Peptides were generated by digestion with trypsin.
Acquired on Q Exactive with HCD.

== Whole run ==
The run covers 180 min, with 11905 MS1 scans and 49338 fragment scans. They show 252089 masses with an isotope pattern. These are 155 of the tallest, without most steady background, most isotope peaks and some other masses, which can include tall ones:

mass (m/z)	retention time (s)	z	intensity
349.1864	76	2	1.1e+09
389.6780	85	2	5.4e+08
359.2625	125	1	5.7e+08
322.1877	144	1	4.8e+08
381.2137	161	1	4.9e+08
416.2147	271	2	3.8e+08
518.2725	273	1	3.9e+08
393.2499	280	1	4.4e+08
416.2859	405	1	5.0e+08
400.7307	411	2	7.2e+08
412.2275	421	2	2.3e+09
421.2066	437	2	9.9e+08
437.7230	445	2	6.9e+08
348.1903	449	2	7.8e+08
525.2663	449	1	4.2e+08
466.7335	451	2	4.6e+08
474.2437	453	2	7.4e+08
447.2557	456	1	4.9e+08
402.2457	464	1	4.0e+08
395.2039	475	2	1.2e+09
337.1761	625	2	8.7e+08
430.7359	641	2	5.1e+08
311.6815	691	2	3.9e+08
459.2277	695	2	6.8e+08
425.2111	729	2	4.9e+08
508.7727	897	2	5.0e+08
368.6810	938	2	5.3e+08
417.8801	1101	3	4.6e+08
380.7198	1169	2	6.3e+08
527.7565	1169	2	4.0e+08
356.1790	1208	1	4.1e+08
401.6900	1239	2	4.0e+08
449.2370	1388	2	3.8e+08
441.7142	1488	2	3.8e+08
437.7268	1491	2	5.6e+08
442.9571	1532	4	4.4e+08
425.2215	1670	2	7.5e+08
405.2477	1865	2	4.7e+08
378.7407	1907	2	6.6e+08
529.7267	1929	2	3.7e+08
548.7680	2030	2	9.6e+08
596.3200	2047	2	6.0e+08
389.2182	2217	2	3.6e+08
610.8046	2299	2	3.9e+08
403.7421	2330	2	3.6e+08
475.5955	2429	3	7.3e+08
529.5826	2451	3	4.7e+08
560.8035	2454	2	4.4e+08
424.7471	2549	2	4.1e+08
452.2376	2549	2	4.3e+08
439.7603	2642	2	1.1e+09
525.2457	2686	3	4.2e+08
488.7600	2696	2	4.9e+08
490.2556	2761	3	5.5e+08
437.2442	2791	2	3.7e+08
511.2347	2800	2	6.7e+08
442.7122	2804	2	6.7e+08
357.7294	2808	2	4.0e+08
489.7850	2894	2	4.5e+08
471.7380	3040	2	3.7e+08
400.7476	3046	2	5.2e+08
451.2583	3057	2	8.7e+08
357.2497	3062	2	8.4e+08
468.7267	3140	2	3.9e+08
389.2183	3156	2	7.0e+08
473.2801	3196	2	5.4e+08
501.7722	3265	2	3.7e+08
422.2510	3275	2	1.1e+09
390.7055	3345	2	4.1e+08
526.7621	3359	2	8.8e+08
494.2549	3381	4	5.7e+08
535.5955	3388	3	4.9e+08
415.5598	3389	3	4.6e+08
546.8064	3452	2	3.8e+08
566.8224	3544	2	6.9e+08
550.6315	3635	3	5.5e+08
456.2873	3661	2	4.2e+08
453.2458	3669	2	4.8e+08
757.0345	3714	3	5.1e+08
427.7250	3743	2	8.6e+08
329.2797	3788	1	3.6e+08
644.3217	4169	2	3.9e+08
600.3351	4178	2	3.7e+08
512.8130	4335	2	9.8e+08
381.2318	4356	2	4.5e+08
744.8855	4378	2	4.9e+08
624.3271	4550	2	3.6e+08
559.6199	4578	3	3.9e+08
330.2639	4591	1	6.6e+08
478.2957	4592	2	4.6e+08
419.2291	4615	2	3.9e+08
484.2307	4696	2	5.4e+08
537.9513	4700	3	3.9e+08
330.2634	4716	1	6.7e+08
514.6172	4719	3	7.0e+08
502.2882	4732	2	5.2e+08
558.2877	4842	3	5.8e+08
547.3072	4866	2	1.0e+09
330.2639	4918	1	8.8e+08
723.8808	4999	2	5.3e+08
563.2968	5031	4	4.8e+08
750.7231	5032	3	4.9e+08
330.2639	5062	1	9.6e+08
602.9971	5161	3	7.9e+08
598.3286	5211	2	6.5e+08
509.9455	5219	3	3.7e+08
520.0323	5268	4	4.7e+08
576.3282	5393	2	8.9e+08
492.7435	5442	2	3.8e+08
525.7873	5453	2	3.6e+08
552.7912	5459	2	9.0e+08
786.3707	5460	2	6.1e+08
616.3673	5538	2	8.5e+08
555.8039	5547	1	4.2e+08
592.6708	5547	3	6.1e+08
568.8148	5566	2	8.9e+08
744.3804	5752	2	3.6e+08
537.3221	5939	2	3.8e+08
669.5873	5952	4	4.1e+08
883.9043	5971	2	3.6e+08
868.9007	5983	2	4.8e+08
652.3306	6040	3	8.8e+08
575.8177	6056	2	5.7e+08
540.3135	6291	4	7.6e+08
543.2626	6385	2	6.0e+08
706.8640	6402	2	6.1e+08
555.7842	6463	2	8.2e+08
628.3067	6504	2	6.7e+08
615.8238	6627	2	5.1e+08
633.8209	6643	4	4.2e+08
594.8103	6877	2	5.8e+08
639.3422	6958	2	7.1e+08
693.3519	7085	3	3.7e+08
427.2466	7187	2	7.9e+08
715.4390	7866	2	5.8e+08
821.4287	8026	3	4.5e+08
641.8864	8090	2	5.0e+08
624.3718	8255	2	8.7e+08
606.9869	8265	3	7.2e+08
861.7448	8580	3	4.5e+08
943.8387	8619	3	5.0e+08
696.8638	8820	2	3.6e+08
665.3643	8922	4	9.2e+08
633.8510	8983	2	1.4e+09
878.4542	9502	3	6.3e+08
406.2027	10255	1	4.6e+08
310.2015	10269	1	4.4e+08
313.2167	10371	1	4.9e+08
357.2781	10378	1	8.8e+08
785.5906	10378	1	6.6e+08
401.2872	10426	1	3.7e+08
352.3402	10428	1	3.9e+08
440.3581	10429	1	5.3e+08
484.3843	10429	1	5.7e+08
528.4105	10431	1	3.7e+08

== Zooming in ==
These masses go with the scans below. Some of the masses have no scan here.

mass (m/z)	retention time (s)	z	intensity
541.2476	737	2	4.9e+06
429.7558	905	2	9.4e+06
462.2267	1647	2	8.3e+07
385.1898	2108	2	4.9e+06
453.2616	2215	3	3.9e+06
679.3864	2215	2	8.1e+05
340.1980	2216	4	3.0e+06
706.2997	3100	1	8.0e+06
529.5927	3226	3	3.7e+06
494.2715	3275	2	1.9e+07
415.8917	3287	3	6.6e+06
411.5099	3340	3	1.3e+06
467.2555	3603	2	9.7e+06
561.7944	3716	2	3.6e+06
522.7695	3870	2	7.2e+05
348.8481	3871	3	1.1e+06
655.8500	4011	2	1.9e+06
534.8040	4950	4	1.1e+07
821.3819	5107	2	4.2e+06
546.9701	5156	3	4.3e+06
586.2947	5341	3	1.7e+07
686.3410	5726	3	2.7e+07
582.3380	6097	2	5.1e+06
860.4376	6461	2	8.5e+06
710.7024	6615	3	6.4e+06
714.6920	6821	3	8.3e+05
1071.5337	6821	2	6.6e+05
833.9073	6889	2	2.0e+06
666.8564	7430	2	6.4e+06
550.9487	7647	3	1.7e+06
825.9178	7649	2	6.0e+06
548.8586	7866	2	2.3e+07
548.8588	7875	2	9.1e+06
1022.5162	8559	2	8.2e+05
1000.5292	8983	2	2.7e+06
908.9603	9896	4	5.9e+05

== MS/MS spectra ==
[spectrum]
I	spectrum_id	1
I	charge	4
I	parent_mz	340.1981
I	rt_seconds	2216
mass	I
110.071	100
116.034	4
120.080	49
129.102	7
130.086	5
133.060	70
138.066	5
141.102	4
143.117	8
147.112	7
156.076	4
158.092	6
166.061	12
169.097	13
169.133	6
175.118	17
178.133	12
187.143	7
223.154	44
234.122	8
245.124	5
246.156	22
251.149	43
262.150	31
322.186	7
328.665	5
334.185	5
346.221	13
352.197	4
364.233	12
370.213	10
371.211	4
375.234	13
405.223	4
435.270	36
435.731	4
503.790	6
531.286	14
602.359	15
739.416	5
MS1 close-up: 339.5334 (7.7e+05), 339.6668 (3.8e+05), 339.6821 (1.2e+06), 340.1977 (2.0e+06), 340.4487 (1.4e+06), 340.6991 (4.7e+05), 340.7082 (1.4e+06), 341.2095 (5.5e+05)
Candidate: TLHPAVHGGILSR, 0.99
Peak assignments:
m/z 175.118: y1 +R
m/z 262.150: y2 +S
m/z 375.234: y3 +L
m/z 602.359: y6 +GGI
m/z 739.416: y7 +H
m/z 370.213: y7++
m/z 503.790: y10++ +PAV
m/z 352.197: b3 +TLH
m/z 435.731: b9++
m/z 158.092: y1-NH3
m/z 245.124: y2-NH3
m/z 334.185: b3-H2O
m/z 187.143: a2
m/z 405.223: HPAV internal
m/z 110.071: imm. H

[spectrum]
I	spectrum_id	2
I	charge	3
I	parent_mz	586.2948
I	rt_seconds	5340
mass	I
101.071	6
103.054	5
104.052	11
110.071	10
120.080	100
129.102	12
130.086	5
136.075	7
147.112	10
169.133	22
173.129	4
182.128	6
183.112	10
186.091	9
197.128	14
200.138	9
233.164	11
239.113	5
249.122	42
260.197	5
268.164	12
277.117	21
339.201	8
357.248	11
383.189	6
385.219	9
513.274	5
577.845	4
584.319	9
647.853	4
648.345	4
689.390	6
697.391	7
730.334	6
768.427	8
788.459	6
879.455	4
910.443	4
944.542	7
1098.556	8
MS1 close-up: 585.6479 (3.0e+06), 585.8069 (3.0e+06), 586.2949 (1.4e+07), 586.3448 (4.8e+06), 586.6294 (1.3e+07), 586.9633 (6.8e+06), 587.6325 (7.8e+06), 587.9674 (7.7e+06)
Candidate: FEADPVAMQALAQTHK, 0.99
Peak assignments:
m/z 147.112: y1 +K
m/z 385.219: y3 +TH
m/z 513.274: y4 +Q
m/z 584.319: y5 +A
m/z 697.391: y6 +L
m/z 768.427: y7 +A
m/z 1098.556: y10 +AMQ
m/z 647.853: y12++ +PV
m/z 277.117: b2 +FE
m/z 730.334: b7
m/z 129.102: y1-H2O
m/z 130.086: y1-NH3
m/z 879.455: y8-NH3
m/z 249.122: a2
m/z 169.133: PV-CO internal
m/z 197.128: PV internal
m/z 239.113: TH internal
m/z 268.164: PVA internal
m/z 383.189: ADPV internal
m/z 101.071: imm. Q
m/z 104.052: imm. M
m/z 110.071: imm. H
m/z 120.080: imm. F

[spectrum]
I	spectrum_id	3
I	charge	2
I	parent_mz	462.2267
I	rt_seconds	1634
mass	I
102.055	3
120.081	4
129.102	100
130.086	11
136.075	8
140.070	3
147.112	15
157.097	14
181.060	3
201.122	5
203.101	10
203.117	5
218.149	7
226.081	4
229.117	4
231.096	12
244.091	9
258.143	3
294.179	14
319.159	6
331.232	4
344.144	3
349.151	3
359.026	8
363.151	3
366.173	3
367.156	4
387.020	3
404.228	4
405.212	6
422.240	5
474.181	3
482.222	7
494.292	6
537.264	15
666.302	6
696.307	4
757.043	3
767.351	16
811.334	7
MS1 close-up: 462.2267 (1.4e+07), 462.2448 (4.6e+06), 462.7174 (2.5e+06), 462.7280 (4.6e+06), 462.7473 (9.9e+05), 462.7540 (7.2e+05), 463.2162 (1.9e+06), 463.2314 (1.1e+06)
Candidate: GVTEDQFK, 0.99
Peak assignments:
m/z 147.112: y1 +K
m/z 294.179: y2 +F
m/z 422.240: y3 +Q
m/z 537.264: y4 +D
m/z 666.302: y5 +E
m/z 767.351: y6 +T
m/z 157.097: b2 +GV
m/z 258.143: b3 +T
m/z 130.086: y1-NH3
m/z 404.228: y3-H2O
m/z 405.212: y3-NH3
m/z 129.102: a2
m/z 201.122: VT internal
m/z 203.101: TE-CO internal
m/z 231.096: TE internal
m/z 244.091: DQ internal
m/z 474.181: TEDQ internal
m/z 102.055: imm. E
m/z 120.081: imm. F

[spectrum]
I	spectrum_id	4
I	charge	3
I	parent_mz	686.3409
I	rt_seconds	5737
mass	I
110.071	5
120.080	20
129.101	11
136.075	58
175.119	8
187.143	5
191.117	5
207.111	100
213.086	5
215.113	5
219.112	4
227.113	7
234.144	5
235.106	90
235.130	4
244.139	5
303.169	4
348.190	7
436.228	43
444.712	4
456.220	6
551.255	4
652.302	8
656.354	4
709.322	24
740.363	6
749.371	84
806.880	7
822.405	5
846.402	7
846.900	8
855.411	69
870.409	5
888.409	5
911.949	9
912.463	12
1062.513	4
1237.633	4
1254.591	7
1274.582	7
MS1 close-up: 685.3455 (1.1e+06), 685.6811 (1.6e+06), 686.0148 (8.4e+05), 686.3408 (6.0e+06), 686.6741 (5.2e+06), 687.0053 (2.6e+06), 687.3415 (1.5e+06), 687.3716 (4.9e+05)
Candidate: AYLPDSRPYATLGTDGFGR, 0.99
Peak assignments:
m/z 175.119: y1 +R
m/z 436.228: y4 +GFG
m/z 551.255: y5 +D
m/z 652.302: y6 +T
m/z 709.322: y7 +G
m/z 822.405: y8 +L
m/z 749.371: y14++
m/z 806.880: y15++ +D
m/z 855.411: y16++ +P
m/z 911.949: y17++ +L
m/z 235.106: b2 +AY
m/z 348.190: b3 +L
m/z 215.113: y2-NH3
m/z 740.363: y14-H2O++
m/z 846.402: y16-H2O++
m/z 846.900: y16-NH3++
m/z 207.111: a2
m/z 213.086: PD internal
m/z 244.139: SR internal
m/z 456.220: PDSR internal
m/z 120.080: imm. F
m/z 136.075: imm. Y

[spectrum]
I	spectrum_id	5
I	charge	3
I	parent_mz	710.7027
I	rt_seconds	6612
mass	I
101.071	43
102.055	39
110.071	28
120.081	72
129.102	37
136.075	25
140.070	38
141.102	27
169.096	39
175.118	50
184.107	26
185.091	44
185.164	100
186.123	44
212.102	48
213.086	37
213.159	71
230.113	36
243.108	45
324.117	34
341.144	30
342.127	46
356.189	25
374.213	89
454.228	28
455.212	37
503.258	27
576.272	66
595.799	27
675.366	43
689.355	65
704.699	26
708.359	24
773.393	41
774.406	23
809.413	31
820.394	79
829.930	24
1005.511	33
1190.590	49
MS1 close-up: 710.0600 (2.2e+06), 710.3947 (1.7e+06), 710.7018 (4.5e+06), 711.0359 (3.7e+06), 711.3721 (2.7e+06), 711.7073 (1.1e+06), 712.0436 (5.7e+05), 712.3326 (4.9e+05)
Candidate: QTELLNQLGQK(+57.02)MLSDAQR, 0.90
Peak assignments:
m/z 175.118: y1 +R
m/z 374.213: y3 +AQ
m/z 576.272: y5 +SD
m/z 689.355: y6 +L
m/z 820.394: y7 +M
m/z 1005.511: y8 +K(+57.02)
m/z 503.258: y8++
m/z 1190.590: y10 +GQ
m/z 595.799: y10++
m/z 773.393: y13++ +NQL
m/z 829.930: y14++ +L
m/z 230.113: b2 +QT
m/z 212.102: b2-H2O
m/z 213.086: b2-NH3
m/z 341.144: b3-H2O
m/z 342.127: b3-NH3
m/z 454.228: b4-H2O
m/z 455.212: b4-NH3
m/z 809.413: b7-H2O
m/z 101.071: a1
m/z 704.699: parent-H2O+++
m/z 243.108: NQ internal
m/z 356.189: LNQ internal
m/z 102.055: imm. E

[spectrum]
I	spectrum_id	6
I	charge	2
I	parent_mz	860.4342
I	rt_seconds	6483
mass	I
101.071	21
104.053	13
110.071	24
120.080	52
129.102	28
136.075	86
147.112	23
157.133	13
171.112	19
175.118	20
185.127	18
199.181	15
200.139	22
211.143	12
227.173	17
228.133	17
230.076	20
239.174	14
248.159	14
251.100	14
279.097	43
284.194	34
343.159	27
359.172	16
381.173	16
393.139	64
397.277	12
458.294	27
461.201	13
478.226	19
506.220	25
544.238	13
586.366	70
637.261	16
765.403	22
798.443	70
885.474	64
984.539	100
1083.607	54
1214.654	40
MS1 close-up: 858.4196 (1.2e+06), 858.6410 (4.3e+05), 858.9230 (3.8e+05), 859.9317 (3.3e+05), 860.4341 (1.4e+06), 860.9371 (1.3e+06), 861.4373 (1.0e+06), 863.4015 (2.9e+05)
Candidate: YDNLMVVSPDVGGVVR, 0.99
Peak assignments:
m/z 175.118: y1 +R
m/z 586.366: y6
m/z 798.443: y8 +PD
m/z 885.474: y9 +S
m/z 984.539: y10 +V
m/z 1083.607: y11 +V
m/z 1214.654: y12 +M
m/z 279.097: b2 +YD
m/z 393.139: b3 +N
m/z 506.220: b4 +L
m/z 637.261: b5 +M
m/z 251.100: a2
m/z 478.226: a4
m/z 200.139: NL-CO internal
m/z 228.133: NL internal
m/z 230.076: DN internal
m/z 343.159: DNL internal
m/z 359.172: NLM internal
m/z 104.053: imm. M
m/z 136.075: imm. Y

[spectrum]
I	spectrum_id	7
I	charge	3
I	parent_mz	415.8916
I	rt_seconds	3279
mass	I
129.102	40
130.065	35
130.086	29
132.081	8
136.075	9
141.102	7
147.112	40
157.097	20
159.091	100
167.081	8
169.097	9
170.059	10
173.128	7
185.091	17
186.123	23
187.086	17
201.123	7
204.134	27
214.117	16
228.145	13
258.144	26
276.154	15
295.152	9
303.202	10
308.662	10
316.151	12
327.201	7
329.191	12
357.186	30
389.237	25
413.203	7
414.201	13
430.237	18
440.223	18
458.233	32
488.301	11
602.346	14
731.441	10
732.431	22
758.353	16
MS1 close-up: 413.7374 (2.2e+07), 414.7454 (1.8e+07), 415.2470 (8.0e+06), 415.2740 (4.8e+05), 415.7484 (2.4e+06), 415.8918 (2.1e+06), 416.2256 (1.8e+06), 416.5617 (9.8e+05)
Candidate: RAETWNVLEK, 0.99
Peak assignments:
m/z 147.112: y1 +K
m/z 276.154: y2 +E
m/z 389.237: y3 +L
m/z 488.301: y4 +V
m/z 602.346: y5 +N
m/z 228.145: b2 +RA
m/z 357.186: b3 +E
m/z 458.233: b4 +T
m/z 758.353: b6 +WN
m/z 129.102: y1-H2O
m/z 130.086: y1-NH3
m/z 258.144: y2-H2O
m/z 440.223: b4-H2O
m/z 329.191: a3
m/z 430.237: a4
m/z 186.123: NV-CO internal
m/z 214.117: NV internal
m/z 327.201: NVL internal
m/z 159.091: imm. W

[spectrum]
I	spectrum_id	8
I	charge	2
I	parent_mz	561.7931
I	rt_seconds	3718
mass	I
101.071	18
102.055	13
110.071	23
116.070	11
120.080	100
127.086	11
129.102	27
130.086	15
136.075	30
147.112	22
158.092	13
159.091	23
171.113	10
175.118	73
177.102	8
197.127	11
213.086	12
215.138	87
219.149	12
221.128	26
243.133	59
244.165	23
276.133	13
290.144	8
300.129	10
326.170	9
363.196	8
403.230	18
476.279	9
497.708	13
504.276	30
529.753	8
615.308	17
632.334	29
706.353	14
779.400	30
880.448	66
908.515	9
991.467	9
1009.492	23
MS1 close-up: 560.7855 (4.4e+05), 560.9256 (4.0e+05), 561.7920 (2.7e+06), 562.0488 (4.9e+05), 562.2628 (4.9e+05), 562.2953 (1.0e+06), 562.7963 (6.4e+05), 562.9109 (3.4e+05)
Candidate: IETFQTLDR, 0.99
Peak assignments:
m/z 175.118: y1 +R
m/z 290.144: y2 +D
m/z 403.230: y3 +L
m/z 504.276: y4 +T
m/z 632.334: y5 +Q
m/z 779.400: y6 +F
m/z 880.448: y7 +T
m/z 1009.492: y8 +E
m/z 243.133: b2 +IE
m/z 158.092: y1-NH3
m/z 615.308: y5-NH3
m/z 326.170: b3-H2O
m/z 215.138: a2
m/z 276.133: FQ internal
m/z 101.071: imm. Q
m/z 102.055: imm. E
m/z 120.080: imm. F

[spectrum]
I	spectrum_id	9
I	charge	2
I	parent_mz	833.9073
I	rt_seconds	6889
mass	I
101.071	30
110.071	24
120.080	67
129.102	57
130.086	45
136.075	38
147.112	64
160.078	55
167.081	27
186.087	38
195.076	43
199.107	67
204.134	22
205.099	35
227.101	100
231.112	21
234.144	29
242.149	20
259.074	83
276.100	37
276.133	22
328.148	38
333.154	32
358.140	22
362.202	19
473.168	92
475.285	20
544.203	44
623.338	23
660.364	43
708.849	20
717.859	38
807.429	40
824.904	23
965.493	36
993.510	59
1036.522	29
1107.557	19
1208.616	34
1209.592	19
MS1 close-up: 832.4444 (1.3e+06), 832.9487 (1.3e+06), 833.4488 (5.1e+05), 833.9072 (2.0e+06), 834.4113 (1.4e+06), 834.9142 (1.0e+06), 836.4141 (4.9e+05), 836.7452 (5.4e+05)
Candidate: QM(+15.99)VDAIWFGQLQSK, 0.90
Peak assignments:
m/z 147.112: y1 +K
m/z 234.144: y2 +S
m/z 362.202: y3 +Q
m/z 475.285: y4 +L
m/z 660.364: y6 +GQ
m/z 807.429: y7 +F
m/z 993.510: y8 +W
m/z 276.100: b2 +QM(+15.99)
m/z 129.102: y1-H2O
m/z 130.086: y1-NH3
m/z 259.074: b2-NH3
m/z 358.140: b3-NH3
m/z 473.168: b4-NH3
m/z 544.203: b5-NH3
m/z 101.071: a1
m/z 824.904: parent-H2O++
m/z 186.087: GQ internal
m/z 242.149: QL internal
m/z 333.154: FGQ internal
m/z 120.080: imm. F

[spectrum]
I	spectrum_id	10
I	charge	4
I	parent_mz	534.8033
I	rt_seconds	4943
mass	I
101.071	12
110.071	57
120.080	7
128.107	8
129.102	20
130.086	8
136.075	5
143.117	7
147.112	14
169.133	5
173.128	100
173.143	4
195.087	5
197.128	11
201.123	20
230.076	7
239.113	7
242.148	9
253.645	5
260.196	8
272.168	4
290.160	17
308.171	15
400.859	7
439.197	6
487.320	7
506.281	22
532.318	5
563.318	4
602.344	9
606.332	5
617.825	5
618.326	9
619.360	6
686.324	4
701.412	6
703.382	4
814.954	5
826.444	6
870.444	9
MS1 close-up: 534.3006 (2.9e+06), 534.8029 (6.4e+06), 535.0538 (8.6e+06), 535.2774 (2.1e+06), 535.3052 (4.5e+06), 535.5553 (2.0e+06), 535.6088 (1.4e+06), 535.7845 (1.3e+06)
Candidate: TVGIHPVVVHGGGPQVDNLLK, 0.90
Peak assignments:
m/z 147.112: y1 +K
m/z 260.196: y2 +L
m/z 487.320: y4 +NL
m/z 602.344: y5 +D
m/z 701.412: y6 +V
m/z 617.825: y12++
m/z 814.954: y16++
m/z 201.123: b2 +TV
m/z 129.102: y1-H2O
m/z 130.086: y1-NH3
m/z 173.128: a2
m/z 169.133: PV-CO internal
m/z 195.087: HG internal
m/z 197.128: PV internal
m/z 230.076: DN internal
m/z 308.171: GIH internal
m/z 532.318: PVVVH internal
m/z 101.071: imm. Q
m/z 110.071: imm. H

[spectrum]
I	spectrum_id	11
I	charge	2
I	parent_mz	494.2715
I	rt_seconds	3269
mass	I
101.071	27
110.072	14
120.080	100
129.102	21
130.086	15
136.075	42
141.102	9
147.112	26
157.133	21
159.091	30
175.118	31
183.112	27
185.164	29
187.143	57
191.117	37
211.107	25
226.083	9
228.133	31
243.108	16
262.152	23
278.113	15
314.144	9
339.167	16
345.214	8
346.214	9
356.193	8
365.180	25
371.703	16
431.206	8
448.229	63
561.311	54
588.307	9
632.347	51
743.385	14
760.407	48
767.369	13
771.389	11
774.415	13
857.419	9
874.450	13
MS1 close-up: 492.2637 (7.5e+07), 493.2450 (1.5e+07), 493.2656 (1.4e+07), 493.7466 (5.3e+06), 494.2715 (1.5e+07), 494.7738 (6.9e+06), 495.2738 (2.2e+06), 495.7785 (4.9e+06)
Candidate: unidentified

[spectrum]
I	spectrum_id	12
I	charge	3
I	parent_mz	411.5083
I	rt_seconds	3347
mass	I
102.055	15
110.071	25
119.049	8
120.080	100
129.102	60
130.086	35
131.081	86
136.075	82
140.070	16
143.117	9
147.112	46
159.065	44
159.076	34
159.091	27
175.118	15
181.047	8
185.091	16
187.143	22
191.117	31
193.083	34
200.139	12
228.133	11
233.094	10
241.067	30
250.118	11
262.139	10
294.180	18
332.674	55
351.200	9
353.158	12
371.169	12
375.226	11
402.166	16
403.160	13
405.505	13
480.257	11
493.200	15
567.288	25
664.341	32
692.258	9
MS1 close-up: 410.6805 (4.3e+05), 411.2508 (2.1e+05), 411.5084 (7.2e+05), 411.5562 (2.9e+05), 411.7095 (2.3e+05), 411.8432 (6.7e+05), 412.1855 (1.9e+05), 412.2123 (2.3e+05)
Candidate: no peptide assigned

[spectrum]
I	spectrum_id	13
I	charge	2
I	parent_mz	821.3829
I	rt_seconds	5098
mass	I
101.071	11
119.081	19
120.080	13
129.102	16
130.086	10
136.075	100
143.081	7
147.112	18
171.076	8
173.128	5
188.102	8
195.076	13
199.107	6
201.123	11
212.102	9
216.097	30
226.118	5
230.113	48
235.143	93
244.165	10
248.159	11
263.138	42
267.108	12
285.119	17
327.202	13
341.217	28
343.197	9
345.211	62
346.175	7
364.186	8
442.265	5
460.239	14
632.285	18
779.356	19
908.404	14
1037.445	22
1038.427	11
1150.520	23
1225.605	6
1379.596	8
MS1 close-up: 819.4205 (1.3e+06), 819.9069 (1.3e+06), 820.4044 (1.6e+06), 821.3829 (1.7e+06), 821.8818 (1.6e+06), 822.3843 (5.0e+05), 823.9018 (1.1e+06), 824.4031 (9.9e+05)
Candidate: YVTQLEEFGDDPTK, 0.99
Peak assignments:
m/z 147.112: y1 +K
m/z 248.159: y2 +T
m/z 345.211: y3 +P
m/z 460.239: y4 +D
m/z 632.285: y6 +GD
m/z 779.356: y7 +F
m/z 908.404: y8 +E
m/z 1037.445: y9 +E
m/z 1150.520: y10 +L
m/z 263.138: b2 +YV
m/z 364.186: b3 +T
m/z 129.102: y1-H2O
m/z 130.086: y1-NH3
m/z 327.202: y3-H2O
m/z 346.175: b3-H2O
m/z 235.143: a2
m/z 173.128: VT-CO internal
m/z 199.107: PT internal
m/z 201.123: VT internal
m/z 212.102: TQ-H2O internal
m/z 230.113: TQ internal
m/z 343.197: TQL internal
m/z 442.265: VTQL internal
m/z 101.071: imm. Q
m/z 120.080: imm. F
m/z 136.075: imm. Y

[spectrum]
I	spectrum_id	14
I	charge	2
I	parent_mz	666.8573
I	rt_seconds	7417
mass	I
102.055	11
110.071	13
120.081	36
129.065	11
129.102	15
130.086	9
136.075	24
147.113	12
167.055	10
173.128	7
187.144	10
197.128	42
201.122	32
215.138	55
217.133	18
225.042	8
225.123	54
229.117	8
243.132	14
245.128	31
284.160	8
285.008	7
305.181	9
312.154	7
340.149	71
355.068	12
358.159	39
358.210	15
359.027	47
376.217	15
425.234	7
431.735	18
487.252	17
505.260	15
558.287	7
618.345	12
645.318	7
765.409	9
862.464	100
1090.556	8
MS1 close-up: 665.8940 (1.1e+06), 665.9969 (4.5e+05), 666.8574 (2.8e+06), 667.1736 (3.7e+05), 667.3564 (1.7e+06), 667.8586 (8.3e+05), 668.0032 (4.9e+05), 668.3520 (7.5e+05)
Candidate: ELN(+0.98)IPFIEASAK, 0.99
Peak assignments:
m/z 147.113: y1 +K
m/z 305.181: y3 +SA
m/z 376.217: y4 +A
m/z 505.260: y5 +E
m/z 618.345: y6 +I
m/z 765.409: y7 +F
m/z 862.464: y8 +P
m/z 431.735: y8++
m/z 1090.556: y10 +N(+0.98)I
m/z 243.132: b2 +EL
m/z 358.159: b3 +N(+0.98)
m/z 129.102: y1-H2O
m/z 130.086: y1-NH3
m/z 201.122: y2-NH3
m/z 358.210: y4-H2O
m/z 487.252: y5-H2O
m/z 225.123: b2-H2O
m/z 340.149: b3-H2O
m/z 102.055: a1
m/z 215.138: a2
m/z 217.133: PF-CO internal
m/z 229.117: LN(+0.98) internal
m/z 245.128: PF internal
m/z 558.287: PFIEA internal
m/z 645.318: PFIEAS internal
m/z 120.081: imm. F

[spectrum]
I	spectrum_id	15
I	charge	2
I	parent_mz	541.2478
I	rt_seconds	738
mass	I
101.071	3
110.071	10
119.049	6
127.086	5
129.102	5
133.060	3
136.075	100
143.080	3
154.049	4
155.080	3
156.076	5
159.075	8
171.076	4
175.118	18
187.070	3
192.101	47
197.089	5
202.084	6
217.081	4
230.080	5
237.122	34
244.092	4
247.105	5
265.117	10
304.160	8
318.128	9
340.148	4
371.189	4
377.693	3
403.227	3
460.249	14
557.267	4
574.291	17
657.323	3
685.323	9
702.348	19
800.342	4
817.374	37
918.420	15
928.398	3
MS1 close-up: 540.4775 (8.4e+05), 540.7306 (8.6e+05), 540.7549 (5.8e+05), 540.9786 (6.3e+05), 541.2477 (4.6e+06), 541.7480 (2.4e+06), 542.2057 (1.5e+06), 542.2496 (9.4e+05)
Candidate: YTDQNGVER, 0.99
Peak assignments:
m/z 175.118: y1 +R
m/z 304.160: y2 +E
m/z 403.227: y3 +V
m/z 460.249: y4 +G
m/z 574.291: y5 +N
m/z 702.348: y6 +Q
m/z 817.374: y7 +D
m/z 918.420: y8 +T
m/z 265.117: b2 +YT
m/z 557.267: y5-NH3
m/z 685.323: y6-NH3
m/z 800.342: y7-NH3
m/z 247.105: b2-H2O
m/z 237.122: a2
m/z 217.081: TD internal
m/z 244.092: DQ internal
m/z 101.071: imm. Q
m/z 136.075: imm. Y

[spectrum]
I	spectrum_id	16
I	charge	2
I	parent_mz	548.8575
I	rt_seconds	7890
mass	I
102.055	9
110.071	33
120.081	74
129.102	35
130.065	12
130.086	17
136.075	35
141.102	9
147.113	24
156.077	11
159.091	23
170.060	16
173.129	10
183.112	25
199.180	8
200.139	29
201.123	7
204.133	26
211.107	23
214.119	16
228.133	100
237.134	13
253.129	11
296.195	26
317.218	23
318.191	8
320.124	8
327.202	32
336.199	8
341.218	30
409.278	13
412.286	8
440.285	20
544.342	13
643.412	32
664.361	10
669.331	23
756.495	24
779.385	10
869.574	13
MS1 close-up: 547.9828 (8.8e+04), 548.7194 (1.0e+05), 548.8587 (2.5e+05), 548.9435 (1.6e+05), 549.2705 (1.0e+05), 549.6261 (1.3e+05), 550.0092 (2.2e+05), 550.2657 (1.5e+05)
Candidate: LNLLVNILGK, 0.99
Peak assignments:
m/z 147.113: y1 +K
m/z 204.133: y2 +G
m/z 317.218: y3 +L
m/z 544.342: y5 +NI
m/z 643.412: y6 +V
m/z 756.495: y7 +L
m/z 869.574: y8 +L
m/z 228.133: b2 +LN
m/z 341.218: b3 +L
m/z 129.102: y1-H2O
m/z 130.086: y1-NH3
m/z 211.107: b2-NH3
m/z 200.139: a2
m/z 214.119: VN internal
m/z 327.202: LVN internal
m/z 440.285: NLLV internal

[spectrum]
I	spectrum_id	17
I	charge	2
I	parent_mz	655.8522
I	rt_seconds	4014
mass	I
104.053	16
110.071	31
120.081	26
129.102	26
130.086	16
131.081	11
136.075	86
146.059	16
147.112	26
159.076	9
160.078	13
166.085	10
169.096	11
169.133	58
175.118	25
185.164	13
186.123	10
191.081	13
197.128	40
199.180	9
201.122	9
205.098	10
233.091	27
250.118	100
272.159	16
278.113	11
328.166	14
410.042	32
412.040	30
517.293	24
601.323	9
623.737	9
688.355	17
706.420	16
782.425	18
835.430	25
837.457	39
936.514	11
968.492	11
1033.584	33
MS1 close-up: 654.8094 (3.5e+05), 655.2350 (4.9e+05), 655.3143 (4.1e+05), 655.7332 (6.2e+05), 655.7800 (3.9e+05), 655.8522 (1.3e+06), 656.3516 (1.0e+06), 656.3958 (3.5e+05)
Candidate: SALAWGVSGHGLR, 0.65
Peak assignments:
m/z 175.118: y1 +R
m/z 782.425: y8
m/z 968.492: y9 +W
m/z 159.076: b2 +SA
m/z 272.159: b3 +L
m/z 131.081: a2
m/z 110.071: imm. H

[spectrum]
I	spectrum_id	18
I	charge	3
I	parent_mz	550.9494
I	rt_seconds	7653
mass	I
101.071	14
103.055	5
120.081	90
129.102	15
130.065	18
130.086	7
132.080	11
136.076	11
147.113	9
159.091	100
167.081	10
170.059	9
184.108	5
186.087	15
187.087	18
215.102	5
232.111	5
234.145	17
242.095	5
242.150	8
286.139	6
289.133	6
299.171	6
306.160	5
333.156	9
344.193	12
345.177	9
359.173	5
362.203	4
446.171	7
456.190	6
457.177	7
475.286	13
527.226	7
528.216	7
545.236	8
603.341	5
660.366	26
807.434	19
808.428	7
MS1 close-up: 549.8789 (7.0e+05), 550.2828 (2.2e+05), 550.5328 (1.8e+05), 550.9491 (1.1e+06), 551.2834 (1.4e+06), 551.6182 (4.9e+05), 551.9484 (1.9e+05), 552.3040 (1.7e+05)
Relative to scan 9, this peptide measures about 15.97 Da lighter. Recurring here: that scan's y1, y2, y3, y4, y6 and y7.
Candidate: QMVDAIWFGQLQSK, 0.99
Peak assignments:
m/z 147.113: y1 +K
m/z 234.145: y2 +S
m/z 362.203: y3 +Q
m/z 475.286: y4 +L
m/z 603.341: y5 +Q
m/z 660.366: y6 +G
m/z 807.434: y7 +F
m/z 359.173: b3 +QMV
m/z 545.236: b5 +DA
m/z 129.102: y1-H2O
m/z 130.086: y1-NH3
m/z 344.193: y3-H2O
m/z 345.177: y3-NH3
m/z 242.095: b2-H2O
m/z 456.190: b4-H2O
m/z 457.177: b4-NH3
m/z 527.226: b5-H2O
m/z 528.216: b5-NH3
m/z 101.071: a1
m/z 232.111: a2
m/z 186.087: GQ internal
m/z 215.102: VD internal
m/z 242.150: QL internal
m/z 286.139: VDA internal
m/z 299.171: GQL internal
m/z 333.156: FGQ internal
m/z 120.081: imm. F
m/z 159.091: imm. W

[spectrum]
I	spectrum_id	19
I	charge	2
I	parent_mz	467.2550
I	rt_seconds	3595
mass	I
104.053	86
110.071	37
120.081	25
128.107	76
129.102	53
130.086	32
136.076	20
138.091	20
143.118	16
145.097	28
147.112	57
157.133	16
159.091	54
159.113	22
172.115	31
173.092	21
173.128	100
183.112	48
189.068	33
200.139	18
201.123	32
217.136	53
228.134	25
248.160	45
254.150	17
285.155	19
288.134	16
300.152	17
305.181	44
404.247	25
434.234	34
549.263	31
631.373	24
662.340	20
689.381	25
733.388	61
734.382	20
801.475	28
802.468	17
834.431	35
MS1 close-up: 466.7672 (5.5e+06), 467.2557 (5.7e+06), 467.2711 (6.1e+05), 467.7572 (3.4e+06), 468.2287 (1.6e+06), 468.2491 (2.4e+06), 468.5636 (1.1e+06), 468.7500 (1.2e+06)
Candidate: VTAIDWTK, 0.99
Peak assignments:
m/z 147.112: y1 +K
m/z 248.160: y2 +T
m/z 434.234: y3 +W
m/z 549.263: y4 +D
m/z 662.340: y5 +I
m/z 733.388: y6 +A
m/z 834.431: y7 +T
m/z 201.123: b2 +VT
m/z 129.102: y1-H2O
m/z 130.086: y1-NH3
m/z 183.112: b2-H2O
m/z 254.150: b3-H2O
m/z 173.128: a2
m/z 145.097: TA-CO internal
m/z 173.092: TA internal
m/z 288.134: WT internal
m/z 300.152: AID internal
m/z 159.091: imm. W

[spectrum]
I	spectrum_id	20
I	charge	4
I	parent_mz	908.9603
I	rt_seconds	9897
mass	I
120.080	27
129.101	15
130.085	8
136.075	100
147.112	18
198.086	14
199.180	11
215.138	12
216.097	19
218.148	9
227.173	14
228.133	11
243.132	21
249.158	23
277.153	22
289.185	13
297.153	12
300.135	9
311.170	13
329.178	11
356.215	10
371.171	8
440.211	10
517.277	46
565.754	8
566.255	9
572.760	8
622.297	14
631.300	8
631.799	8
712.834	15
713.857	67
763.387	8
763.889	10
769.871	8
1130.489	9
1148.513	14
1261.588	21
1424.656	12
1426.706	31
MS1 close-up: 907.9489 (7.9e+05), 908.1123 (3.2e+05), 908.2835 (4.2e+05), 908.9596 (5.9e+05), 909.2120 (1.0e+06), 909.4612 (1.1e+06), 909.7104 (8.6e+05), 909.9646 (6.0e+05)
Candidate: VDFLRDDEGTLYLLELNTVPGMTSHSLVPMAAK, 0.90
Peak assignments:
m/z 147.112: y1 +K
m/z 218.148: y2 +A
m/z 289.185: y3 +A
m/z 517.277: y5 +PM
m/z 1426.706: y14
m/z 713.857: y14++
m/z 763.387: y15++ +V
m/z 1148.513: b10
m/z 1261.588: b11 +L
m/z 631.300: b11++
m/z 1424.656: b12 +Y
m/z 712.834: b12++
m/z 129.101: y1-H2O
m/z 130.085: y1-NH3
m/z 565.754: b10-H2O++
m/z 622.297: b11-H2O++
m/z 198.086: NT-H2O internal
m/z 199.180: LL-CO internal
m/z 215.138: TL internal
m/z 216.097: NT internal
m/z 227.173: LL internal
m/z 228.133: LN internal
m/z 243.132: LE internal
m/z 249.158: LY-CO internal
m/z 277.153: LY internal
m/z 300.135: PMA internal
m/z 311.170: LNT-H2O internal
m/z 329.178: LNT internal
m/z 356.215: LLE internal
m/z 371.171: PMAA internal
m/z 120.080: imm. F
m/z 136.075: imm. Y
m/z 566.255: b10-H2O++ M+1
m/z 631.799: b11++ M+1
m/z 763.889: y15++ M+1

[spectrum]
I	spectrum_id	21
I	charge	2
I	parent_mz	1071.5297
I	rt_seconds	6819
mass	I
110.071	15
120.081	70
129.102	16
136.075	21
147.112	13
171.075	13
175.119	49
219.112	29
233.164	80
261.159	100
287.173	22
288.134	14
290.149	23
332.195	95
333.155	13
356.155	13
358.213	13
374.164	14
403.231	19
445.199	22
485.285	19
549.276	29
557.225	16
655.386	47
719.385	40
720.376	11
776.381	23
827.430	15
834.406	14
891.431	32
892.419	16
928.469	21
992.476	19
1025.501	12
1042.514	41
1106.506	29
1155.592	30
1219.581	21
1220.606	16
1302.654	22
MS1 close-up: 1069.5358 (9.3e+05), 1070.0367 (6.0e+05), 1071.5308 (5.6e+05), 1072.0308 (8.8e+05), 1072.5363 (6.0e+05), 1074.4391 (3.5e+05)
Candidate: IFAASTNAFINTGDGLGM(+15.99)AVR, 0.99
Peak assignments:
m/z 175.119: y1 +R
m/z 549.276: y5
m/z 719.385: y7 +GL
m/z 834.406: y8 +D
m/z 891.431: y9 +G
m/z 992.476: y10 +T
m/z 1106.506: y11 +N
m/z 1219.581: y12 +I
m/z 261.159: b2 +IF
m/z 332.195: b3 +A
m/z 403.231: b4 +A
m/z 776.381: b8
m/z 655.386: y7-CH4SO
m/z 827.430: y9-CH4SO
m/z 1042.514: y11-CH4SO
m/z 233.164: a2
m/z 219.112: FA internal
m/z 290.149: FAA internal
m/z 333.155: NAF internal
m/z 374.164: ASTN internal
m/z 120.081: imm. F

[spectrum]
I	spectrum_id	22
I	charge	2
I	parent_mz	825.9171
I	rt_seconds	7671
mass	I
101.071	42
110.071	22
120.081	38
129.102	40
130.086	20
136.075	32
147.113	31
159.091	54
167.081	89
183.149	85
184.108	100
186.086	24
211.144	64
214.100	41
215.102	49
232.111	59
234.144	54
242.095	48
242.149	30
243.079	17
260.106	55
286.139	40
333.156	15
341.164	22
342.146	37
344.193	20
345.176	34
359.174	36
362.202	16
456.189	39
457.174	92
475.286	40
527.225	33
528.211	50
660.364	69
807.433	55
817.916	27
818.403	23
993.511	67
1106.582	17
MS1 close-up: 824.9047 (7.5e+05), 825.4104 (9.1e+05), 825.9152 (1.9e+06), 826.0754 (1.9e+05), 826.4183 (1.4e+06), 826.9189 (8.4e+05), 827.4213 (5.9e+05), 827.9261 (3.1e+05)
The same neutral mass as scan 18, at another charge and at about the same time. Shared peaks include that scan's b3, y1, y2, y3, y4, y6 and y7.
Candidate: QMVDAIWFGQLQSK, 0.99
Peak assignments:
m/z 147.113: y1 +K
m/z 234.144: y2 +S
m/z 362.202: y3 +Q
m/z 475.286: y4 +L
m/z 660.364: y6 +GQ
m/z 807.433: y7 +F
m/z 993.511: y8 +W
m/z 260.106: b2 +QM
m/z 359.174: b3 +V
m/z 129.102: y1-H2O
m/z 130.086: y1-NH3
m/z 344.193: y3-H2O
m/z 345.176: y3-NH3
m/z 242.095: b2-H2O
m/z 243.079: b2-NH3
m/z 341.164: b3-H2O
m/z 342.146: b3-NH3
m/z 456.189: b4-H2O
m/z 457.174: b4-NH3
m/z 527.225: b5-H2O
m/z 528.211: b5-NH3
m/z 101.071: a1
m/z 232.111: a2
m/z 186.086: GQ internal
m/z 215.102: VD internal
m/z 242.149: QL internal
m/z 286.139: VDA internal
m/z 333.156: FGQ internal
m/z 120.081: imm. F
m/z 159.091: imm. W

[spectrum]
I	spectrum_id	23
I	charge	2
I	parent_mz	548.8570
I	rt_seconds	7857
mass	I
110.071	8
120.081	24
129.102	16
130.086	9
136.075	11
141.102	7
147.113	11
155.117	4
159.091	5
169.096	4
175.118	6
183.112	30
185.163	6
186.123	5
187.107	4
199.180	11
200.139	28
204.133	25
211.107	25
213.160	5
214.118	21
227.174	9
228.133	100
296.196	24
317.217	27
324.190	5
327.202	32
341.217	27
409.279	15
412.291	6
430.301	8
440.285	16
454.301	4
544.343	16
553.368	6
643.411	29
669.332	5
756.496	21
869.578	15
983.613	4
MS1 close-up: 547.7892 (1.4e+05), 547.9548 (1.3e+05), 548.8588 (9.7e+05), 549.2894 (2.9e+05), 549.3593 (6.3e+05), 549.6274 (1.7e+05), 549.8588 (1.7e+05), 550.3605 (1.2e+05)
Same precursor as scan 16. Shared peaks include that scan's b3, y1, y2, y3, y5, y6, y7 and y8.
Candidate: LNLLVNILGK, 0.99
Peak assignments:
m/z 147.113: y1 +K
m/z 204.133: y2 +G
m/z 317.217: y3 +L
m/z 430.301: y4 +I
m/z 544.343: y5 +N
m/z 643.411: y6 +V
m/z 756.496: y7 +L
m/z 869.578: y8 +L
m/z 983.613: y9 +N
m/z 228.133: b2 +LN
m/z 341.217: b3 +L
m/z 454.301: b4 +L
m/z 553.368: b5 +V
m/z 129.102: y1-H2O
m/z 130.086: y1-NH3
m/z 186.123: y2-H2O
m/z 187.107: y2-NH3
m/z 412.291: y4-H2O
m/z 211.107: b2-NH3
m/z 324.190: b3-NH3
m/z 200.139: a2
m/z 185.163: LV-CO internal
m/z 199.180: LL-CO internal
m/z 213.160: LV internal
m/z 214.118: VN internal
m/z 227.174: LL internal
m/z 327.202: LVN internal
m/z 440.285: NLLV internal

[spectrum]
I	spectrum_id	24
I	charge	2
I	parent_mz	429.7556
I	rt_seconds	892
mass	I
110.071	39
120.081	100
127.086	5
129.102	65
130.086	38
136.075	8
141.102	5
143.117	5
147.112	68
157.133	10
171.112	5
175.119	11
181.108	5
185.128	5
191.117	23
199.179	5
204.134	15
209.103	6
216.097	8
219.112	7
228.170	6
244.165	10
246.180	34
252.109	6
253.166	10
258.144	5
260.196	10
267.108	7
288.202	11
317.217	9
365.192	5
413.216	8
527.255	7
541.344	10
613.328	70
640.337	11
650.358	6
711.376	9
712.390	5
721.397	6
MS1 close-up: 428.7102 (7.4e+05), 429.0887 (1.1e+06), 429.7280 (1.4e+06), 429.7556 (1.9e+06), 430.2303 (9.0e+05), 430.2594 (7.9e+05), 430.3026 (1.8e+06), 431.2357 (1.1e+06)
Candidate: KEVIQGGK, 0.20; else ALKDNIGK, 0.20
Peak assignments, taking the likeliest candidate:
m/z 147.112: y1 +K
m/z 204.134: y2 +G
m/z 258.144: b2 +KE
m/z 712.390: b7
m/z 129.102: y1-H2O
m/z 130.086: y1-NH3

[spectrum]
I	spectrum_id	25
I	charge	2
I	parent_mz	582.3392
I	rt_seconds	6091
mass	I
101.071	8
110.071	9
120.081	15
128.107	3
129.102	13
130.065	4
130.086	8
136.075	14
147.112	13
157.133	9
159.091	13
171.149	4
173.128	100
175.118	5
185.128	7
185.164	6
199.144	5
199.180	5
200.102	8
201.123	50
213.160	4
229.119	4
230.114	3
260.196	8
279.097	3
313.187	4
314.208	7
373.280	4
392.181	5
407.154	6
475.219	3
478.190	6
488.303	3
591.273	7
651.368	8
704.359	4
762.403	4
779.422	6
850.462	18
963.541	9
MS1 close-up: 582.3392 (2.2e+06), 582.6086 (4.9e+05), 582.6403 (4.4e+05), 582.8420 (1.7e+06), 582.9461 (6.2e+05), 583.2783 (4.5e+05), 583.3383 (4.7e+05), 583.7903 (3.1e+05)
Candidate: SLLAQYDIIK, 0.99
Peak assignments:
m/z 147.112: y1 +K
m/z 260.196: y2 +I
m/z 373.280: y3 +I
m/z 488.303: y4 +D
m/z 651.368: y5 +Y
m/z 779.422: y6 +Q
m/z 850.462: y7 +A
m/z 963.541: y8 +L
m/z 201.123: b2 +SL
m/z 314.208: b3 +L
m/z 129.102: y1-H2O
m/z 130.086: y1-NH3
m/z 762.403: y6-NH3
m/z 173.128: a2
m/z 157.133: LA-CO internal
m/z 185.128: LA internal
m/z 200.102: AQ internal
m/z 229.119: DI internal
m/z 279.097: YD internal
m/z 313.187: LAQ internal
m/z 392.181: YDI internal
m/z 407.154: QYD internal
m/z 478.190: AQYD internal
m/z 101.071: imm. Q
m/z 136.075: imm. Y

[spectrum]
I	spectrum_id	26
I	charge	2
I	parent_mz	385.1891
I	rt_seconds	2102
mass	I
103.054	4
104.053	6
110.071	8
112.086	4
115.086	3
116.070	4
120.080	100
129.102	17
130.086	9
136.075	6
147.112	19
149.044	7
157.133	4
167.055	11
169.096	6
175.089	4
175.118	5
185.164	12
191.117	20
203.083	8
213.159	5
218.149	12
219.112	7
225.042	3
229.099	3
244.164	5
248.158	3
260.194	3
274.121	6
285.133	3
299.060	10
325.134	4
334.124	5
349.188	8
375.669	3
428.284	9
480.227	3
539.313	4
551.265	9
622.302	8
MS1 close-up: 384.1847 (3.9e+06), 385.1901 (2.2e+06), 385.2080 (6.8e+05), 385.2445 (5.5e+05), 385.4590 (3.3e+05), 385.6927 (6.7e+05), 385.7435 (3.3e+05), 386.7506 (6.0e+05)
Candidate: FAAMMAK, 0.99
Peak assignments:
m/z 147.112: y1 +K
m/z 218.149: y2 +A
m/z 349.188: y3 +M
m/z 480.227: y4 +M
m/z 551.265: y5 +A
m/z 622.302: y6 +A
m/z 219.112: b2 +FA
m/z 129.102: y1-H2O
m/z 130.086: y1-NH3
m/z 191.117: a2
m/z 175.089: AM-CO internal
m/z 203.083: AM internal
m/z 274.121: AAM internal
m/z 334.124: AMM internal
m/z 104.053: imm. M
m/z 120.080: imm. F

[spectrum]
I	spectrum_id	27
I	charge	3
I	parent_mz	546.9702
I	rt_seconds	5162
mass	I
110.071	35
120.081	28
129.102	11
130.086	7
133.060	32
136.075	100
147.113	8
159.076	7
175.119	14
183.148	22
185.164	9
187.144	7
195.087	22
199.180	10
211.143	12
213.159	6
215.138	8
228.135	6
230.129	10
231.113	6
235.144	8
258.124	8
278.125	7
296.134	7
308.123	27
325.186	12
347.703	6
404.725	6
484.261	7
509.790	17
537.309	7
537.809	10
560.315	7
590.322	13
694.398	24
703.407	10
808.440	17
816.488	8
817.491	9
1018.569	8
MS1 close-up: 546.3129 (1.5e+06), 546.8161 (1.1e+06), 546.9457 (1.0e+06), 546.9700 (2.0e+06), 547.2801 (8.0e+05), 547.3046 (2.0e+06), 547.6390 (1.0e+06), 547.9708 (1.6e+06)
Candidate: SGYVLTPINPLHTAR, 0.99
Peak assignments:
m/z 175.119: y1 +R
m/z 484.261: y4 +HTA
m/z 694.398: y6 +PL
m/z 347.703: y6++
m/z 808.440: y7 +N
m/z 404.725: y7++
m/z 1018.569: y9 +PI
m/z 509.790: y9++
m/z 560.315: y10++ +T
m/z 308.123: b3 +SGY
m/z 183.148: PI-CO internal
m/z 185.164: VL-CO internal
m/z 187.144: LT-CO internal
m/z 211.143: PI internal
m/z 213.159: VL internal
m/z 215.138: LT internal
m/z 228.135: IN internal
m/z 325.186: PIN internal
m/z 110.071: imm. H
m/z 136.075: imm. Y

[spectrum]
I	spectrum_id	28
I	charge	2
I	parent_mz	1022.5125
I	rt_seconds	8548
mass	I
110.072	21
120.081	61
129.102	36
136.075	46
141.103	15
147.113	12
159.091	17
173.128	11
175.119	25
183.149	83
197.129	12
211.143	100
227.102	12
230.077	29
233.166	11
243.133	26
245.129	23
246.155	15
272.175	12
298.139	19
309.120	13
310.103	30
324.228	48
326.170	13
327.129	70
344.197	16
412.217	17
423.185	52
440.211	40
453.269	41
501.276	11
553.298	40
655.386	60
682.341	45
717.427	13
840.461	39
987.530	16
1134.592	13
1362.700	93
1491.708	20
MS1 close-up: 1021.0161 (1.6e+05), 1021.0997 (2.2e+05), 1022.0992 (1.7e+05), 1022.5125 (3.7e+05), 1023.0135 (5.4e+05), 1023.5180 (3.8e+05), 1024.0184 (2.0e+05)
Candidate: NDPLLEPMFFGQPVNVAR, 0.99
Peak assignments:
m/z 175.119: y1 +R
m/z 246.155: y2 +A
m/z 655.386: y6
m/z 840.461: y8 +GQ
m/z 987.530: y9 +F
m/z 1134.592: y10 +F
m/z 1362.700: y12 +PM
m/z 230.077: b2 +ND
m/z 327.129: b3 +P
m/z 440.211: b4 +L
m/z 553.298: b5 +L
m/z 682.341: b6 +E
m/z 309.120: b3-H2O
m/z 310.103: b3-NH3
m/z 423.185: b4-NH3
m/z 412.217: a4
m/z 183.149: PL-CO internal
m/z 197.129: PV internal
m/z 211.143: PL internal
m/z 227.102: EP internal
m/z 243.133: LE internal
m/z 324.228: PLL internal
m/z 326.170: DPL internal
m/z 453.269: PLLE internal
m/z 120.081: imm. F

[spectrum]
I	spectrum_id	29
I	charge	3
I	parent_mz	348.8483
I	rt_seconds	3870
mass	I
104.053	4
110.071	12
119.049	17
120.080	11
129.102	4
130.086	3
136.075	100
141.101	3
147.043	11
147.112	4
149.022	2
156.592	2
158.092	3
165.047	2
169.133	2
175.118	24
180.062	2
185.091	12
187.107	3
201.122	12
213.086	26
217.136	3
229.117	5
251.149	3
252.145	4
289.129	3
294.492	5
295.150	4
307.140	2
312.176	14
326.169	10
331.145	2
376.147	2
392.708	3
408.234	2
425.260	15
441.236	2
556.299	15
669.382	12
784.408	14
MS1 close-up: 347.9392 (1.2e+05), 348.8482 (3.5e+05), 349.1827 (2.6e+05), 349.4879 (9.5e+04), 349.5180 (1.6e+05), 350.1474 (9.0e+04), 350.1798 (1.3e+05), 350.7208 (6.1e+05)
Candidate: YPDLMLHR, 0.99
Peak assignments:
m/z 175.118: y1 +R
m/z 312.176: y2 +H
m/z 156.592: y2++
m/z 425.260: y3 +L
m/z 556.299: y4 +M
m/z 669.382: y5 +L
m/z 784.408: y6 +D
m/z 392.708: y6++
m/z 441.236: y7++ +P
m/z 294.492: y7+++
m/z 376.147: b3 +YPD
m/z 158.092: y1-NH3
m/z 295.150: y2-NH3
m/z 408.234: y3-NH3
m/z 185.091: PD-CO internal
m/z 201.122: DL-CO internal
m/z 213.086: PD internal
m/z 229.117: DL internal
m/z 251.149: LH internal
m/z 326.169: PDL internal
m/z 104.053: imm. M
m/z 110.071: imm. H
m/z 136.075: imm. Y

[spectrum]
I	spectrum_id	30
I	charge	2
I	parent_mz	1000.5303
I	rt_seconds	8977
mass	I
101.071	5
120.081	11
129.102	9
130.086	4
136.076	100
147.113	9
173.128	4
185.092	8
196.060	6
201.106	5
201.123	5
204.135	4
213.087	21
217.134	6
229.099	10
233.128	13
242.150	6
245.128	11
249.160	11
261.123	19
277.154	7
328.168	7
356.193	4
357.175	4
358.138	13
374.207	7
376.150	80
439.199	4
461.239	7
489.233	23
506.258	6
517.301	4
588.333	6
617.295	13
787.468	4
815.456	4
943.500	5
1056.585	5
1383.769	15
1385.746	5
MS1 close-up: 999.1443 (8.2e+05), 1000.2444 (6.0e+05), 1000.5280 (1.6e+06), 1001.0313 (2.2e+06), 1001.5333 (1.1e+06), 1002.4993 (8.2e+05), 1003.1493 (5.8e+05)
Candidate: DPYLQPMVIQNIAEQIK, 0.99
Peak assignments:
m/z 147.113: y1 +K
m/z 517.301: y4 +EQI
m/z 588.333: y5 +A
m/z 815.456: y7 +NI
m/z 1056.585: y9 +IQ
m/z 1383.769: y12 +PMV
m/z 213.087: b2 +DP
m/z 376.150: b3 +Y
m/z 489.233: b4 +L
m/z 617.295: b5 +Q
m/z 129.102: y1-H2O
m/z 130.086: y1-NH3
m/z 358.138: b3-H2O
m/z 185.092: a2
m/z 461.239: a4
m/z 201.106: PM-CO internal
m/z 229.099: PM internal
m/z 233.128: PY-CO internal
m/z 242.150: LQ internal
m/z 249.160: YL-CO internal
m/z 261.123: PY internal
m/z 277.154: YL internal
m/z 328.168: PMV internal
m/z 356.193: IQN internal
m/z 374.207: PYL internal
m/z 101.071: imm. Q
m/z 136.076: imm. Y

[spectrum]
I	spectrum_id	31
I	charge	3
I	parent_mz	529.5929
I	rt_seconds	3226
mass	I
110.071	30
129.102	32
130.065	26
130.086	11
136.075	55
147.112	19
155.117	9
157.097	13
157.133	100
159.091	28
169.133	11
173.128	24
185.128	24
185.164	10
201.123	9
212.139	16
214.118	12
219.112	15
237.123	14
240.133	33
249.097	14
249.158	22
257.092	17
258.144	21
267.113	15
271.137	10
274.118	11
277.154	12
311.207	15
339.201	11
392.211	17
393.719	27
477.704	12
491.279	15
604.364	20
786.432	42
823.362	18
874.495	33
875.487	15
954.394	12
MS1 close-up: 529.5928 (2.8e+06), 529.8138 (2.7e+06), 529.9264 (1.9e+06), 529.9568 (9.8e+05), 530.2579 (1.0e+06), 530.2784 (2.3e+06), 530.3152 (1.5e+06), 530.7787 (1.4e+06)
Candidate: VGTVIYMGSVHSHEA, 0.85
Peak assignments:
m/z 823.362: y8
m/z 954.394: y9 +M
m/z 477.704: y9++
m/z 157.097: b2 +VG
m/z 258.144: b3 +T
m/z 240.133: b3-H2O
m/z 339.201: b4-H2O
m/z 129.102: a2
m/z 110.071: imm. H
m/z 136.075: imm. Y

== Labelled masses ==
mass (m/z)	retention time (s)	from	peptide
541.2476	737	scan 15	YTDQNGVER
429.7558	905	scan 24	KEVIQGGK (only a guess)
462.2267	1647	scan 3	GVTEDQFK
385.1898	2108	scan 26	FAAMMAK
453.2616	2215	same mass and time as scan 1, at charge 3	TLHPAVHGGILSR
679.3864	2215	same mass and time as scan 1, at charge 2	TLHPAVHGGILSR
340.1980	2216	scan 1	TLHPAVHGGILSR
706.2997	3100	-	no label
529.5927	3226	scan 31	VGTVIYMGSVHSHEA
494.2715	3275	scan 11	no label
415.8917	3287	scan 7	RAETWNVLEK
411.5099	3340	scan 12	no label
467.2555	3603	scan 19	VTAIDWTK
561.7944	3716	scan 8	IETFQTLDR
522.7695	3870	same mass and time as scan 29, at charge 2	YPDLMLHR
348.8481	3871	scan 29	YPDLMLHR
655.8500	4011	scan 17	SALAWGVSGHGLR (uncertain)
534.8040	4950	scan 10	TVGIHPVVVHGGGPQVDNLLK
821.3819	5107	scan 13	YVTQLEEFGDDPTK
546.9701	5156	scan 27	SGYVLTPINPLHTAR
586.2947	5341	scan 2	FEADPVAMQALAQTHK
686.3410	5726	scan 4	AYLPDSRPYATLGTDGFGR
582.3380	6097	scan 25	SLLAQYDIIK
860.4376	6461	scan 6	YDNLMVVSPDVGGVVR
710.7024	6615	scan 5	QTELLNQLGQK(+57.02)MLSDAQR
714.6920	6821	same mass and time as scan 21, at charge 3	IFAASTNAFINTGDGLGM(+15.99)AVR
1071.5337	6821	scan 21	IFAASTNAFINTGDGLGM(+15.99)AVR
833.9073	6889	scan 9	QM(+15.99)VDAIWFGQLQSK
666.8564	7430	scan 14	ELN(+0.98)IPFIEASAK
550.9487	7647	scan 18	QMVDAIWFGQLQSK
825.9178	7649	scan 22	QMVDAIWFGQLQSK
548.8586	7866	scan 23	LNLLVNILGK
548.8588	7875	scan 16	LNLLVNILGK
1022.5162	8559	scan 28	NDPLLEPMFFGQPVNVAR
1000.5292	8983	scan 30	DPYLQPMVIQNIAEQIK
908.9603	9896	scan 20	VDFLRDDEGTLYLLELNTVPGMTSHSLVPMAAK